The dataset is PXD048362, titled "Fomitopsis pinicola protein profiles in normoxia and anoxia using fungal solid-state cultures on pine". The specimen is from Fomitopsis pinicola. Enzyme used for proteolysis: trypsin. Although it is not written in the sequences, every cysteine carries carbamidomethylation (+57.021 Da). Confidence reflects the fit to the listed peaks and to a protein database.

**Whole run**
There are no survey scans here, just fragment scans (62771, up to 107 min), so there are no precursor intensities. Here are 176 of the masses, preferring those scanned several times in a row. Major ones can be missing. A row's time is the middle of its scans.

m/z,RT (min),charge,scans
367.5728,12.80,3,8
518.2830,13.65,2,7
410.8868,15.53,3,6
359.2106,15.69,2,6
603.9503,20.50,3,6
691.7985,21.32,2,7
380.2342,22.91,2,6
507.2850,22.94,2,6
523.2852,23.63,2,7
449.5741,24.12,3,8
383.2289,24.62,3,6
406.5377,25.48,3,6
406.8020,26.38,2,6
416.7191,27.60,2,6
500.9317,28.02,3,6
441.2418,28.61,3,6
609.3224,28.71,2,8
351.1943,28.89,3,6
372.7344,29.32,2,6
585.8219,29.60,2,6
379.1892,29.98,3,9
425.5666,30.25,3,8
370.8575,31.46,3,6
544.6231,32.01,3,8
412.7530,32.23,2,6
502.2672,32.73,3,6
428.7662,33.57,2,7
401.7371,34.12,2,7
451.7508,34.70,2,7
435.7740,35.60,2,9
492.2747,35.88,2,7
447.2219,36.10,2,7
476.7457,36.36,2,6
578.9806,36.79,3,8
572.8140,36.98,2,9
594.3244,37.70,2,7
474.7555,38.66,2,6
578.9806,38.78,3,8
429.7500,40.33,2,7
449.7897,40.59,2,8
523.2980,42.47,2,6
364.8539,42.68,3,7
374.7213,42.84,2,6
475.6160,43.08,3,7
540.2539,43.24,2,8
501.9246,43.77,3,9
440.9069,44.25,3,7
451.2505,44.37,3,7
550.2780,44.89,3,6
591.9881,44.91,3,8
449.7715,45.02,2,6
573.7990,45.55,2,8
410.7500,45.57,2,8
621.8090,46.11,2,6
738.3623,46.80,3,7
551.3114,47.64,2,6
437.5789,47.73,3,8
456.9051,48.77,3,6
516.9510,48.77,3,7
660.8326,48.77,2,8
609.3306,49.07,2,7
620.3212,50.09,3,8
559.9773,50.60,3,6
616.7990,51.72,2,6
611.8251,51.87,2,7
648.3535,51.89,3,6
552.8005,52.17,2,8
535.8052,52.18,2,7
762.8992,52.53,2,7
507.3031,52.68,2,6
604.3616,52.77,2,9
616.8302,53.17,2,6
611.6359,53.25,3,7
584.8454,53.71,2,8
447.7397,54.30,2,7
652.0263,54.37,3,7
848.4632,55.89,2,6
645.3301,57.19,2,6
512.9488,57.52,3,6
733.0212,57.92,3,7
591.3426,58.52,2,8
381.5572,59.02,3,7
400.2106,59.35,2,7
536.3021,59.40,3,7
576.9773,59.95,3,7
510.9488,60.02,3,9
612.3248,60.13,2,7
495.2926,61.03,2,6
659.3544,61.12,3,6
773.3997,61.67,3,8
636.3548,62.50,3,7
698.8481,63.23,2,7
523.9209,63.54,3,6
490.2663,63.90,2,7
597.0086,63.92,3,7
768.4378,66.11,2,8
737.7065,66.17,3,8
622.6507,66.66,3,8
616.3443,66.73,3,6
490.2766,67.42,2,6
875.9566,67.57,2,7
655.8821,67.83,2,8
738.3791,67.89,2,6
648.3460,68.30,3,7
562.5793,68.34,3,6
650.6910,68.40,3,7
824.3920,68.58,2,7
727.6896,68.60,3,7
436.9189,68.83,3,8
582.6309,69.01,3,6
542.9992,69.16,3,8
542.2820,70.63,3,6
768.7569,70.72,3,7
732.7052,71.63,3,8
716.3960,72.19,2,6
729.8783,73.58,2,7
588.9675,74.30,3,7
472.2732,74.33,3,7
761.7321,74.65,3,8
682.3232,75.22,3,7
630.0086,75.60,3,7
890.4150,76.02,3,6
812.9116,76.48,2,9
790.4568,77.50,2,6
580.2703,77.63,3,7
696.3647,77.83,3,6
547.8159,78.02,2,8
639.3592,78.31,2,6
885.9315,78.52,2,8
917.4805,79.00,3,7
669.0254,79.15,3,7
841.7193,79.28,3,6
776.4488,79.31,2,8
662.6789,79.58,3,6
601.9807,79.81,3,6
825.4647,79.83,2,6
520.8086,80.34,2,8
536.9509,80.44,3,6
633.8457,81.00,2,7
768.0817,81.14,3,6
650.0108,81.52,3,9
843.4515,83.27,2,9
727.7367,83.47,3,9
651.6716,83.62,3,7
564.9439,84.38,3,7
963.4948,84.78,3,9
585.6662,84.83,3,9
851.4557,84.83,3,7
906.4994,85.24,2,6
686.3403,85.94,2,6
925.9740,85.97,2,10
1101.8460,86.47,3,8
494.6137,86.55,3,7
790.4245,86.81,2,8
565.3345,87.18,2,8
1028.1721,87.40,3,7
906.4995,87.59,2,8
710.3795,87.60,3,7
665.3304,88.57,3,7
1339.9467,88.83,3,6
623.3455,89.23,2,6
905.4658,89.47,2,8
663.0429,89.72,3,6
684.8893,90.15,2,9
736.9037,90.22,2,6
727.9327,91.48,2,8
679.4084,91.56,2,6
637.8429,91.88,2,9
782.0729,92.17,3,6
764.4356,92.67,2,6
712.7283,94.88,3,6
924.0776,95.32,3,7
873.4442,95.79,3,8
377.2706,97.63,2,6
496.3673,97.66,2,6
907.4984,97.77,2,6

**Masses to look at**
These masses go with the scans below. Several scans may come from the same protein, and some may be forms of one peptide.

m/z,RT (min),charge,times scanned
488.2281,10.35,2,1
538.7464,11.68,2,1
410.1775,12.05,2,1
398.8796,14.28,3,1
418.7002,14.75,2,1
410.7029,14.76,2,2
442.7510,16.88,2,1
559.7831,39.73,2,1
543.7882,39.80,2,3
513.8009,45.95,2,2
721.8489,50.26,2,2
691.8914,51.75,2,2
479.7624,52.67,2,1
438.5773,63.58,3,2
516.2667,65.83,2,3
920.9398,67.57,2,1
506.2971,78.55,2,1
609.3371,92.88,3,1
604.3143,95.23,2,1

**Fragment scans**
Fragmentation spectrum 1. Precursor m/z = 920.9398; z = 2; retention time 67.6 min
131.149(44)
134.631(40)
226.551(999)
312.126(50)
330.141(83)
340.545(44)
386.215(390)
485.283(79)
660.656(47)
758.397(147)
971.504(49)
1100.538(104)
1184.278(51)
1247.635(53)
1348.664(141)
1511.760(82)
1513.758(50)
Best match: NSQYTFENVCIVPGGR
P(correct): 0.99
Source protein: Aminotransferase class I/classII large domain-containing protein (FOMPIDRAFT_1125403, S8FL48, Fomitopsis schrenkii)
Ions assigned:
mz,ion
312.13,b3-H2O
330.14,b3
386.22,y4
485.28,y5
758.40,y7
971.50,y9
1100.54,y10
1247.64,y11
1348.66,y12

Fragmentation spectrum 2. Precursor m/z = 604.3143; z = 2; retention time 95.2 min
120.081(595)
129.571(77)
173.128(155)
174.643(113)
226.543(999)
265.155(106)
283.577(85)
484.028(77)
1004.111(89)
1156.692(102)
Best match: SIDSPTALASFV
P(correct): 0.60
Source protein: Aminotransferase class I/classII large domain-containing protein (FOMPIDRAFT_1125403, S8FL48, Fomitopsis schrenkii), if the peptide is right
Ions assigned:
mz,ion
120.08,imm(F)
173.13,a2
265.16,y2

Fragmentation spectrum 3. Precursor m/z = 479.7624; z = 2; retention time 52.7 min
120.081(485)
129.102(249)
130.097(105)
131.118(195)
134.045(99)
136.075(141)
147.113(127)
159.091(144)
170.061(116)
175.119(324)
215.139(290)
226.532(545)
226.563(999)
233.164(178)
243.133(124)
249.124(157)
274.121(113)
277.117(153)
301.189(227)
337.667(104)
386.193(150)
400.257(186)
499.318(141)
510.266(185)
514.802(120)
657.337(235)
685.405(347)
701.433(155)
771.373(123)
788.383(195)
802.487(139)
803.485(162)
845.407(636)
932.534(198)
Best match: ICWVVGPK
P(correct): 0.99
Source protein: Aminotransferase class I/classII large domain-containing protein (FOMPIDRAFT_1125403, S8FL48, Fomitopsis schrenkii)
Ions assigned:
mz,ion
129.10,y1-H2O
147.11,y1
159.09,imm(W)
274.12,b2
301.19,y3
400.26,y4
499.32,y5
685.41,y6

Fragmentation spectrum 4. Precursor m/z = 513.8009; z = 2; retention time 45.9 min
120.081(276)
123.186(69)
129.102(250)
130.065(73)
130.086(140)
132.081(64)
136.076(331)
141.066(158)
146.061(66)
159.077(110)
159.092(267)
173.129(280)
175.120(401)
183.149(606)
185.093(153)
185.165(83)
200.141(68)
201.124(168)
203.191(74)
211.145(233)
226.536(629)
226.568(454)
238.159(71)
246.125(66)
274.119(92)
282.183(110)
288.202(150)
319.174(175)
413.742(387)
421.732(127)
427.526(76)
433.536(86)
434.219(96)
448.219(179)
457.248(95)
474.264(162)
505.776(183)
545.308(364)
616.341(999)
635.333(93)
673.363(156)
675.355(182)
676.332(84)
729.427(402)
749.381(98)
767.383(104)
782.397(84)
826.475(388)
Best match: LSPLAAGELR
P(correct): 0.98
Source protein: CAAX prenyl protease (FOMPIDRAFT_1150347, S8FEW6, Fomitopsis schrenkii)
Ions assigned:
mz,ion
173.13,a2
175.12,y1
201.12,b2
282.18,int. PLA
288.20,y2
413.74,y8++
457.25,y4-NH3
474.26,y4
545.31,y5
616.34,y6
729.43,y7
826.48,y8

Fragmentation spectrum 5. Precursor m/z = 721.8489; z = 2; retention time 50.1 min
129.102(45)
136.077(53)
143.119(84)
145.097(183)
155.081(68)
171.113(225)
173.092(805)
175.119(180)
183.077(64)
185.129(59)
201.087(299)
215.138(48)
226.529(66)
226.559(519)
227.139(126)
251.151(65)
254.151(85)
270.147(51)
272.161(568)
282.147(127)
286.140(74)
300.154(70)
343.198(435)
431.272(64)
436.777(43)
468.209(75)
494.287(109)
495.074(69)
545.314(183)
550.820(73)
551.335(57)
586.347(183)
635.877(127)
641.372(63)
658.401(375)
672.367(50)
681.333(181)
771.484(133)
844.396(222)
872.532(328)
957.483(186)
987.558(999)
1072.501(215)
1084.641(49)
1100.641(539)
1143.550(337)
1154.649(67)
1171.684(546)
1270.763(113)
Best match: EAVADLYNQTYR
P(correct): 0.99
Source protein: Aminotransferase class I/classII large domain-containing protein (FOMPIDRAFT_1125403, S8FL48, Fomitopsis schrenkii)
Ions assigned:
mz,ion
136.08,imm(Y)
173.09,a2
175.12,y1
183.08,b2-H2O
201.09,b2
272.16,a3
282.15,b3-H2O
286.14,int. VAD
300.15,b3
468.21,b5-H2O
681.33,y5
844.40,y6
957.48,y7
1072.50,y8
1143.55,y9

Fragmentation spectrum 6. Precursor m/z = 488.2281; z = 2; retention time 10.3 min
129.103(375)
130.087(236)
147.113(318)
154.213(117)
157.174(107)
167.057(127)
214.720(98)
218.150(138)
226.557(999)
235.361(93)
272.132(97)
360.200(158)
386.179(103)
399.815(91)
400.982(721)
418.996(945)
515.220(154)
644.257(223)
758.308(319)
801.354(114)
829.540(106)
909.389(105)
Best match: RNDEENAK
P(correct): 0.99
Source protein: 60S ribosomal protein L31 (FOMPIDRAFT_128519, S8DUV8, Fomitopsis schrenkii)
Ions assigned:
mz,ion
129.10,y1-H2O
130.09,y1-NH3
147.11,y1
218.15,y2
386.18,b3
515.22,b4
644.26,b5
758.31,b6

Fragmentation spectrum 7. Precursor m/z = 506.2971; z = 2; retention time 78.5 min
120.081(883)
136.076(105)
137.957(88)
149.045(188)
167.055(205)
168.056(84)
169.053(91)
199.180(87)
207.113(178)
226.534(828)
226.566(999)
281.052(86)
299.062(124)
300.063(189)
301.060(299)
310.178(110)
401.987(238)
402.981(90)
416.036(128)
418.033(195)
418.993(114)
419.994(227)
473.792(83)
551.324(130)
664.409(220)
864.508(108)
Best match: FSLLAGLYK
P(correct): 0.99
Source protein: CAAX prenyl protease (FOMPIDRAFT_1150347, S8FEW6, Fomitopsis schrenkii)
Ions assigned:
mz,ion
120.08,imm(F)
136.08,imm(Y)
207.11,a2
310.18,y2
551.32,y5
664.41,y6
864.51,y8

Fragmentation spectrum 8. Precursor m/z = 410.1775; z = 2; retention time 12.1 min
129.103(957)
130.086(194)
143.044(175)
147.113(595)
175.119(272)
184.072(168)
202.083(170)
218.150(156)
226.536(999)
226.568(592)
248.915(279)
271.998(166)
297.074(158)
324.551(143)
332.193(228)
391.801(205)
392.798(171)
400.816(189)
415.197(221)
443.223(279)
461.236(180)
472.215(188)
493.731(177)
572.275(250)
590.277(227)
Best match: NDEENAK
P(correct): 0.95
Source protein: 60S ribosomal protein L31 (FOMPIDRAFT_128519, S8DUV8, Fomitopsis schrenkii)
Ions assigned:
mz,ion
129.10,y1-H2O
130.09,y1-NH3
147.11,y1
202.08,a2
218.15,y2
332.19,y3
443.22,y4-H2O
461.24,y4
590.28,y5

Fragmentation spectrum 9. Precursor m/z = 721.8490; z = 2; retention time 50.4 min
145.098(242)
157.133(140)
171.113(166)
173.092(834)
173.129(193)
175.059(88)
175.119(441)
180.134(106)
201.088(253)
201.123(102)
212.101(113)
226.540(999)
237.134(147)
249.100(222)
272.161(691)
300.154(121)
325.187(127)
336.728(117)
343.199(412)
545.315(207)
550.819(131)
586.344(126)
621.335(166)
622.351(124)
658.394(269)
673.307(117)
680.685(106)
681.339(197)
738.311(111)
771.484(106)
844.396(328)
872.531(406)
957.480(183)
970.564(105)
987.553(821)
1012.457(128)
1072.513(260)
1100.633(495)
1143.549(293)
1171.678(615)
Same precursor as scan 5 and at about the same time. Recurring here: that scan's b2, b3, y1, y5, y6, y7, y8 and y9.
Best match: EAVADLYNQTYR
P(correct): 0.99
Source protein: Aminotransferase class I/classII large domain-containing protein (FOMPIDRAFT_1125403, S8FL48, Fomitopsis schrenkii)
Ions assigned:
mz,ion
173.09,a2
175.12,y1
201.09,b2
272.16,a3
300.15,b3
681.34,y5
844.40,y6
957.48,y7
1072.51,y8
1143.55,y9

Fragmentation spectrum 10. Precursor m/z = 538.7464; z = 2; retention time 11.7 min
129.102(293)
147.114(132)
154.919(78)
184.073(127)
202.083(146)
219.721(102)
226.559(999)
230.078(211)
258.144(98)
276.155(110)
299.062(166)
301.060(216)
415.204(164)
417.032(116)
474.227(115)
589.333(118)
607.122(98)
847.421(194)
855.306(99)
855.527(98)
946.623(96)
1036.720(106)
Against scan 8, this peptide measures about 257.14 Da heavier. Shared peaks include that scan's y1. Shifted by that mass: that scan's y3 to 589.33 (y5 here), y5 to 847.42 (y7 here).
Best match: NDEENAKEK
P(correct): 0.99
Source protein: 60S ribosomal protein L31 (FOMPIDRAFT_128519, S8DUV8, Fomitopsis schrenkii)
Ions assigned:
mz,ion
129.10,y1-H2O
147.11,y1
202.08,a2
230.08,b2
258.14,y2-H2O
276.16,y2
415.20,y7-H2O++
589.33,y5
847.42,y7

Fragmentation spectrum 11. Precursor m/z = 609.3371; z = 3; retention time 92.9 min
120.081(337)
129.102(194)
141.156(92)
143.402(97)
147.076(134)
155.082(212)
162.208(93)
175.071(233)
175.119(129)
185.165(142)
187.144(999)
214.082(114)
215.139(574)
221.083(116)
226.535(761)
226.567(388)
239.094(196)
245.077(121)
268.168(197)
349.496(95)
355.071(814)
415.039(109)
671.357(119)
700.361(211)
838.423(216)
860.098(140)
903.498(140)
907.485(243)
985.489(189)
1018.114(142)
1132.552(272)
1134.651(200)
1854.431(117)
Best match: TIVIPGIFFDINPSHR
P(correct): 0.90
Source protein: Aminotransferase class I/classII large domain-containing protein (FOMPIDRAFT_1125403, S8FL48, Fomitopsis schrenkii)
Ions assigned:
mz,ion
120.08,imm(F)
175.12,y1
187.14,a2
215.14,b2
268.17,int. IPG
700.36,y12++
838.42,y7
985.49,y8
1132.55,y9

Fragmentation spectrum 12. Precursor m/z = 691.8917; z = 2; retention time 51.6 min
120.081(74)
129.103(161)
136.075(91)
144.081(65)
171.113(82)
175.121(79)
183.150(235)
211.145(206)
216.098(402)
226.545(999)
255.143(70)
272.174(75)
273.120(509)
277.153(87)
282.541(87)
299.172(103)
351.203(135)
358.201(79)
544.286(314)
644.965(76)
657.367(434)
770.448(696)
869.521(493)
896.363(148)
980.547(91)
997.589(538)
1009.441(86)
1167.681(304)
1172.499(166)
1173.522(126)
Best match: SQGLQVIIASNPR
P(correct): 0.99
Source protein: Aminotransferase class I/classII large domain-containing protein (FOMPIDRAFT_1125403, S8FL48, Fomitopsis schrenkii)
Ions assigned:
mz,ion
171.11,int. GL
175.12,y1
216.10,b2
255.14,y2-NH3
272.17,y2
273.12,b3
299.17,int. QGL
544.29,y5
657.37,y6
770.45,y7
869.52,y8
980.55,b10-NH3
997.59,y9
1167.68,y11

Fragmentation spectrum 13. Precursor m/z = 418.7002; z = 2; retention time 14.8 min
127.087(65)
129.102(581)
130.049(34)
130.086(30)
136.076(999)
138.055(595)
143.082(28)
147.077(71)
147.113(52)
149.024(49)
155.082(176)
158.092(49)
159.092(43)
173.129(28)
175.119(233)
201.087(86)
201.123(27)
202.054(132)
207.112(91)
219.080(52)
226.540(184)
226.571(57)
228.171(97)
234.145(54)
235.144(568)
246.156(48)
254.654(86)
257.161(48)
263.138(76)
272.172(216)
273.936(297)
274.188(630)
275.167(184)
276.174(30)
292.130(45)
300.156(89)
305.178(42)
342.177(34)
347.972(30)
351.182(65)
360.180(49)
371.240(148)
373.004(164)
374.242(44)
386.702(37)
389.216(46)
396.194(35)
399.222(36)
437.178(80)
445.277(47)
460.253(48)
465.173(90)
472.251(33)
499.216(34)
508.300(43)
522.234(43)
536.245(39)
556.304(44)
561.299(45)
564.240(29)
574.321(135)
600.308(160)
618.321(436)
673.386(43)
Best match: AM[+15.9949]GTADVR
P(correct): 0.99
Source protein: 60S ribosomal protein L31 (FOMPIDRAFT_128519, S8DUV8, Fomitopsis schrenkii)
Ions assigned:
mz,ion
155.08,b2-CH4SO
158.09,y1-NH3
175.12,y1
219.08,b2
257.16,y2-NH3
274.19,y2
386.70,precursor-CH4SO++
389.22,y3
460.25,y4
499.22,b6-CH4SO
561.30,y5
600.31,y6-H2O
618.32,y6

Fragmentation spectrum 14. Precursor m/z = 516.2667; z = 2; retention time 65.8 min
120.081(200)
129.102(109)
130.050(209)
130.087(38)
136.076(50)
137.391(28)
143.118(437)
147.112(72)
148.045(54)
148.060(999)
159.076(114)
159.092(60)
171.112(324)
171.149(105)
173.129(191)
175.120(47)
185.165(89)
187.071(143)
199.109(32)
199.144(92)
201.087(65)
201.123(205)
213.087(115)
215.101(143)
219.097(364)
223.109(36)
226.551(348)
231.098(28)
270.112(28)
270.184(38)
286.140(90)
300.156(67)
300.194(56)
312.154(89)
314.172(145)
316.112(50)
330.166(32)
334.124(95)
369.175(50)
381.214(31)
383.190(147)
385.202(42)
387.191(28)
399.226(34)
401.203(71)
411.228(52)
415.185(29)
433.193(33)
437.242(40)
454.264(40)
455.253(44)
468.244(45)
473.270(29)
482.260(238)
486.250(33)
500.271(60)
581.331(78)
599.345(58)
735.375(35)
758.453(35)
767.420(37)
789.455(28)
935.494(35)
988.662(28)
Best match: GLETVVVDAE
P(correct): 0.99
Source protein: 60S ribosomal protein L31 (FOMPIDRAFT_128519, S8DUV8, Fomitopsis schrenkii)
Ions assigned:
mz,ion
130.05,y1-H2O
143.12,a2
148.06,y1
159.08,int. DA-CO
171.11,b2
171.15,int. VV-CO
173.13,int. TV-CO
187.07,int. DA
199.14,int. VV
201.09,y2-H2O
201.12,int. TV
213.09,int. ET-H2O
215.10,int. VD
219.10,y2
231.10,int. ET
286.14,int. VDA
300.16,b3
300.19,int. TVV
312.15,int. ETV-H2O
314.17,int. VVD
316.11,y3-H2O
330.17,int. ETV
334.12,y3
383.19,b4-H2O
401.20,b4
415.19,y4-H2O
433.19,y4
482.26,b5-H2O
500.27,b5
581.33,b6-H2O
599.35,b6

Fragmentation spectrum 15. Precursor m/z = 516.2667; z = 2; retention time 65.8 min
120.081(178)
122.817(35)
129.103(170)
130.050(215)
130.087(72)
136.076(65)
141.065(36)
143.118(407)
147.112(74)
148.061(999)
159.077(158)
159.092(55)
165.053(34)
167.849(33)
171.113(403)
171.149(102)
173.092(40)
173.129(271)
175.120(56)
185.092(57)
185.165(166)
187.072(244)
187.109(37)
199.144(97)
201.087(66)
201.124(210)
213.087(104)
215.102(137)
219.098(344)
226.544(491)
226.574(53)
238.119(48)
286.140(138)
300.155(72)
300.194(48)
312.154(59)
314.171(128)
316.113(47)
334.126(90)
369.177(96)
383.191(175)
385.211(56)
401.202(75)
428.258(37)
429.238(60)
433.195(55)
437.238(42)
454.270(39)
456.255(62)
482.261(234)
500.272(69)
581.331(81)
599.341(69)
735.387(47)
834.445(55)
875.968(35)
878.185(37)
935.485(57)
The same precursor as scan 14 and at about the same time. Recurring here: scan 14's b3, b4, b5, b6, y1, y2, y3 and y4.
Best match: GLETVVVDAE
P(correct): 0.99
Source protein: 60S ribosomal protein L31 (FOMPIDRAFT_128519, S8DUV8, Fomitopsis schrenkii)
Ions assigned:
mz,ion
130.05,y1-H2O
143.12,a2
148.06,y1
159.08,int. DA-CO
171.11,b2
171.15,int. VV-CO
173.13,int. TV-CO
187.07,int. DA
187.11,int. VD-CO
199.14,int. VV
201.09,y2-H2O
201.12,int. TV
215.10,int. VD
219.10,y2
286.14,int. VDA
300.16,b3
300.19,int. TVV
314.17,int. VVD
316.11,y3-H2O
334.13,y3
383.19,b4-H2O
385.21,int. VVDA
401.20,b4
429.24,int. ETVV
433.20,y4
482.26,b5-H2O
500.27,b5
581.33,b6-H2O
599.34,b6

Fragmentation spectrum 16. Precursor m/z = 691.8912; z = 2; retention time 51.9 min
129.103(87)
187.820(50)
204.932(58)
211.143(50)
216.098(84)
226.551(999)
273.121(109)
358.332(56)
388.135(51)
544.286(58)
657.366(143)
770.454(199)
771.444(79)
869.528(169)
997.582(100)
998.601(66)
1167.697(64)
The same precursor as scan 12 and at about the same time. Recurring here: scan 12's b2, b3, y5, y6, y7, y8 and y11.
Best match: SQGLQVIIASNPR
P(correct): 0.99
Source protein: Aminotransferase class I/classII large domain-containing protein (FOMPIDRAFT_1125403, S8FL48, Fomitopsis schrenkii)
Ions assigned:
mz,ion
216.10,b2
273.12,b3
544.29,y5
657.37,y6
770.45,y7
869.53,y8
997.58,b10
1167.70,y11

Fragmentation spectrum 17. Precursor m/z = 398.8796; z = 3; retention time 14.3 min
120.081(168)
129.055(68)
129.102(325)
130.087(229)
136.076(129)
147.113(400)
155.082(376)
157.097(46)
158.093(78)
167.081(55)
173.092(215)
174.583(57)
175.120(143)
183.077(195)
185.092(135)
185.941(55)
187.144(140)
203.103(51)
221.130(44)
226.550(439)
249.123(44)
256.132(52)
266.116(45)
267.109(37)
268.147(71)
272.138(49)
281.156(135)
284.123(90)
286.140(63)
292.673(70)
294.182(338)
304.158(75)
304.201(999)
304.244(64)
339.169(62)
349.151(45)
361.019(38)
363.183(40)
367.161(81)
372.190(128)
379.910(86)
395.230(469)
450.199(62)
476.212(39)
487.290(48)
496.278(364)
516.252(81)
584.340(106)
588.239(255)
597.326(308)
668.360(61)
Best match: unidentified

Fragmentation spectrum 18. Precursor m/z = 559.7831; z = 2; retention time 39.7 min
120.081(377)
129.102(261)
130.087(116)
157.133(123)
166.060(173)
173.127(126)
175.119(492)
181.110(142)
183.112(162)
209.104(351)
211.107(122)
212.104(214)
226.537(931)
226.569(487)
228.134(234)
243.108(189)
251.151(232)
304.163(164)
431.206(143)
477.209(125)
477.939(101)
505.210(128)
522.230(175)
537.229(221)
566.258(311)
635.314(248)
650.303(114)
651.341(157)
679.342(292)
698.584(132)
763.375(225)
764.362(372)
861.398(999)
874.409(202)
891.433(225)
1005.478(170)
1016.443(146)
Best match: LNQQLW[+31.9898]ER
P(correct): 0.90
Source protein: 60S ribosomal protein L31 (FOMPIDRAFT_128519, S8DUV8, Fomitopsis schrenkii)
Ions assigned:
mz,ion
175.12,y1
211.11,b2-NH3
228.13,b2
304.16,y2
505.21,y3-NH3
522.23,y3
635.31,y4
763.38,y5
874.41,y6-NH3
891.43,y6
1005.48,y7

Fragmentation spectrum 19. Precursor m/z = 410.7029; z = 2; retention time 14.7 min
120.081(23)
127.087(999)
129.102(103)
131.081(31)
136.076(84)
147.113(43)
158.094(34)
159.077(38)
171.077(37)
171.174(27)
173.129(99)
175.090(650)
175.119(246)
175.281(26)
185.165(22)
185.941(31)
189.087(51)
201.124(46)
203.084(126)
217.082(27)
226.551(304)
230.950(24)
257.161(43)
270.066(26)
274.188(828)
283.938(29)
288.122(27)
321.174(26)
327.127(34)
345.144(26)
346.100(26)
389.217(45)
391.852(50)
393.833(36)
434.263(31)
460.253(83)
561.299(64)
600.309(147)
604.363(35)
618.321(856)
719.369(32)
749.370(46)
Against scan 13, the neutral mass is about 15.99 Da lighter. Recurring here: that scan's y1, y2, y3, y4, y5 and y6. Shifted by that mass: that scan's b2 to 203.08.
Best match: AMGTADVR
P(correct): 0.99
Source protein: 60S ribosomal protein L31 (FOMPIDRAFT_128519, S8DUV8, Fomitopsis schrenkii)
Ions assigned:
mz,ion
131.08,int. GT-CO
158.09,y1-NH3
159.08,int. GT
175.09,a2
175.12,y1
203.08,b2
257.16,y2-NH3
274.19,y2
288.12,int. TAD
345.14,int. GTAD
389.22,y3
460.25,y4
561.30,y5
600.31,y6-H2O
618.32,y6
749.37,y7

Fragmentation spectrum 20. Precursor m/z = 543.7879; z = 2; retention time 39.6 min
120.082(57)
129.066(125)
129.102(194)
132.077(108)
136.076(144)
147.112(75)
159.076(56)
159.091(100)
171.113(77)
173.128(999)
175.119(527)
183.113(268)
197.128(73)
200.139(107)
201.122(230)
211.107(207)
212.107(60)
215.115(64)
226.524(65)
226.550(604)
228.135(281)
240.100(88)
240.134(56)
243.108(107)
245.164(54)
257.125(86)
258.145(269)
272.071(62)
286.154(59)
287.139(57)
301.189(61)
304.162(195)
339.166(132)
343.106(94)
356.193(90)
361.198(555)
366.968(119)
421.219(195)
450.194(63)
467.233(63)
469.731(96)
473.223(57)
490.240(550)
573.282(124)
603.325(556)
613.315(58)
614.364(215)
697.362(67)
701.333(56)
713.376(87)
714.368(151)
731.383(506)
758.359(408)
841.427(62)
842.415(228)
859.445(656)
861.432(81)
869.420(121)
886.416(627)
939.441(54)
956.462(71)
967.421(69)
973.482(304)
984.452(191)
Relative to scan 18, this peptide measures about 31.99 Da lighter. Recurring here: scan 18's b2, y1 and y2. Moved by the same mass: that scan's y3 to 490.24, y4 to 603.33, y5 to 731.38, y6 to 859.45, y7 to 973.48.
Best match: LNQQLWER
P(correct): 0.99
Source protein: 60S ribosomal protein L31 (FOMPIDRAFT_128519, S8DUV8, Fomitopsis schrenkii)
Ions assigned:
mz,ion
159.09,imm(W)
175.12,y1
200.14,a2
211.11,b2-NH3
215.12,int. NQ-CO
228.14,b2
243.11,int. NQ
257.13,int. QQ
286.15,y2-H2O
287.14,y2-NH3
304.16,y2
339.17,b3-NH3
356.19,b3
421.22,y6-H2O++
490.24,y3
603.33,y4
713.38,y5-H2O
731.38,y5
841.43,y6-H2O
842.42,y6-NH3
859.45,y6
956.46,y7-NH3
973.48,y7
Likely interfering peptide: SLGAGGAPDWR/2 at m/z 543.77, with b2 201.12, b3 258.15, y2 361.20, y4 573.28, y6 701.33, y7 758.36, y9 886.42

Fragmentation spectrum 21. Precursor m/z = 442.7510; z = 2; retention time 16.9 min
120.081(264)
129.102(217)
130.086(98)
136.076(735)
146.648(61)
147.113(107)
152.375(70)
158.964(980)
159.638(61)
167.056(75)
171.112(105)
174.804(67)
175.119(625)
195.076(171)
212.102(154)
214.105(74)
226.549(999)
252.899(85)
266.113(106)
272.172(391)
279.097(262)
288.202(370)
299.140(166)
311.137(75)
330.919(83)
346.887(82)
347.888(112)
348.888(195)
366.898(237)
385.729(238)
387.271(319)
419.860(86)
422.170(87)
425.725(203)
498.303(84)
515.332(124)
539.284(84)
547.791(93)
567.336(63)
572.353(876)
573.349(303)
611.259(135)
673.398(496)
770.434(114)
Best match: NPTGQVIR
P(correct): 0.99
Source protein: Aminotransferase class I/classII large domain-containing protein (FOMPIDRAFT_1125403, S8FL48, Fomitopsis schrenkii)
Ions assigned:
mz,ion
175.12,y1
195.08,b2-NH3
212.10,b2
288.20,y2
385.73,y7++
387.27,y3
498.30,y4-NH3
515.33,y4
572.35,y5
673.40,y6

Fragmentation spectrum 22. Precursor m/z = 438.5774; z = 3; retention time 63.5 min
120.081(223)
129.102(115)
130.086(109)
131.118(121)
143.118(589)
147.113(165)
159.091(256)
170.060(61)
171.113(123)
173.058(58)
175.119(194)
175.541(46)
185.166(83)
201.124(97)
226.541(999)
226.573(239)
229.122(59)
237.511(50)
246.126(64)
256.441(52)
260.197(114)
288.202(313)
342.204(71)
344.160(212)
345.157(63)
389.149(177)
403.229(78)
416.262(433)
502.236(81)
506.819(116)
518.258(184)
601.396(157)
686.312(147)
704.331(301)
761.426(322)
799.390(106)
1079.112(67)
Best match: DGELRDLVGLAR
P(correct): 0.99
Source protein: Aminotransferase class I/classII large domain-containing protein (FOMPIDRAFT_1125403, S8FL48, Fomitopsis schrenkii)
Ions assigned:
mz,ion
173.06,b2
175.12,y1
416.26,y4
506.82,y9++
686.31,b6
799.39,b7

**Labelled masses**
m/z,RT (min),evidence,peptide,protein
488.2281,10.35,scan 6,RNDEENAK,60S ribosomal protein L31 (S8DUV8)
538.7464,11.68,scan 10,NDEENAKEK,60S ribosomal protein L31 (S8DUV8)
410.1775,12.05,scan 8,NDEENAK,60S ribosomal protein L31 (S8DUV8)
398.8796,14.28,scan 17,unassigned,-
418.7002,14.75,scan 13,AM[+15.9949]GTADVR,60S ribosomal protein L31 (S8DUV8)
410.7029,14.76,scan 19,AMGTADVR,60S ribosomal protein L31 (S8DUV8)
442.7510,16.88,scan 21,NPTGQVIR,Aminotransferase class I/classII large domain-containing protein (S8FL48)
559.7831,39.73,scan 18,LNQQLW[+31.9898]ER,60S ribosomal protein L31 (S8DUV8)
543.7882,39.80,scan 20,LNQQLWER,60S ribosomal protein L31 (S8DUV8)
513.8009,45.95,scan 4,LSPLAAGELR,CAAX prenyl protease (S8FEW6)
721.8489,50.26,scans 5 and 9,EAVADLYNQTYR,Aminotransferase class I/classII large domain-containing protein (S8FL48)
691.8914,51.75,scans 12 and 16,SQGLQVIIASNPR,Aminotransferase class I/classII large domain-containing protein (S8FL48)
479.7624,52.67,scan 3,ICWVVGPK,Aminotransferase class I/classII large domain-containing protein (S8FL48)
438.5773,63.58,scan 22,DGELRDLVGLAR,Aminotransferase class I/classII large domain-containing protein (S8FL48)
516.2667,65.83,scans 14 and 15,GLETVVVDAE,60S ribosomal protein L31 (S8DUV8)
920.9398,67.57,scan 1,NSQYTFENVCIVPGGR,Aminotransferase class I/classII large domain-containing protein (S8FL48)
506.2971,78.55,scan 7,FSLLAGLYK,CAAX prenyl protease (S8FEW6)
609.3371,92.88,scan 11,TIVIPGIFFDINPSHR,Aminotransferase class I/classII large domain-containing protein (S8FL48)
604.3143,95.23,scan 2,SIDSPTALASFV (uncertain),"Aminotransferase class I/classII large domain-containing protein (S8FL48), if the peptide is right"

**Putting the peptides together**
- Scans 1, 3, 5, 9, 11, 12, 16, 21 and 22: 7 peptides of Aminotransferase class I/classII large domain-containing protein (FOMPIDRAFT_1125403, S8FL48, Fomitopsis schrenkii). These scans cover residues 110-121, 125-140, 201-233, 298-305 and 404-419 of its 482 residues. Scan 2 may belong here too.
- Scans 4 and 7: 2 peptides of CAAX prenyl protease (FOMPIDRAFT_1150347, S8FEW6, Fomitopsis schrenkii). These scans cover residues 82-90 and 231-240 of its 465 residues.
- Scans 6, 8, 10, 13, 14, 15, 18, 19 and 20: 6 peptides of 60S ribosomal protein L31 (FOMPIDRAFT_128519, S8DUV8, Fomitopsis schrenkii). These scans cover residues 58-65, 70-77, 94-103 and 118-127 of its 127 residues.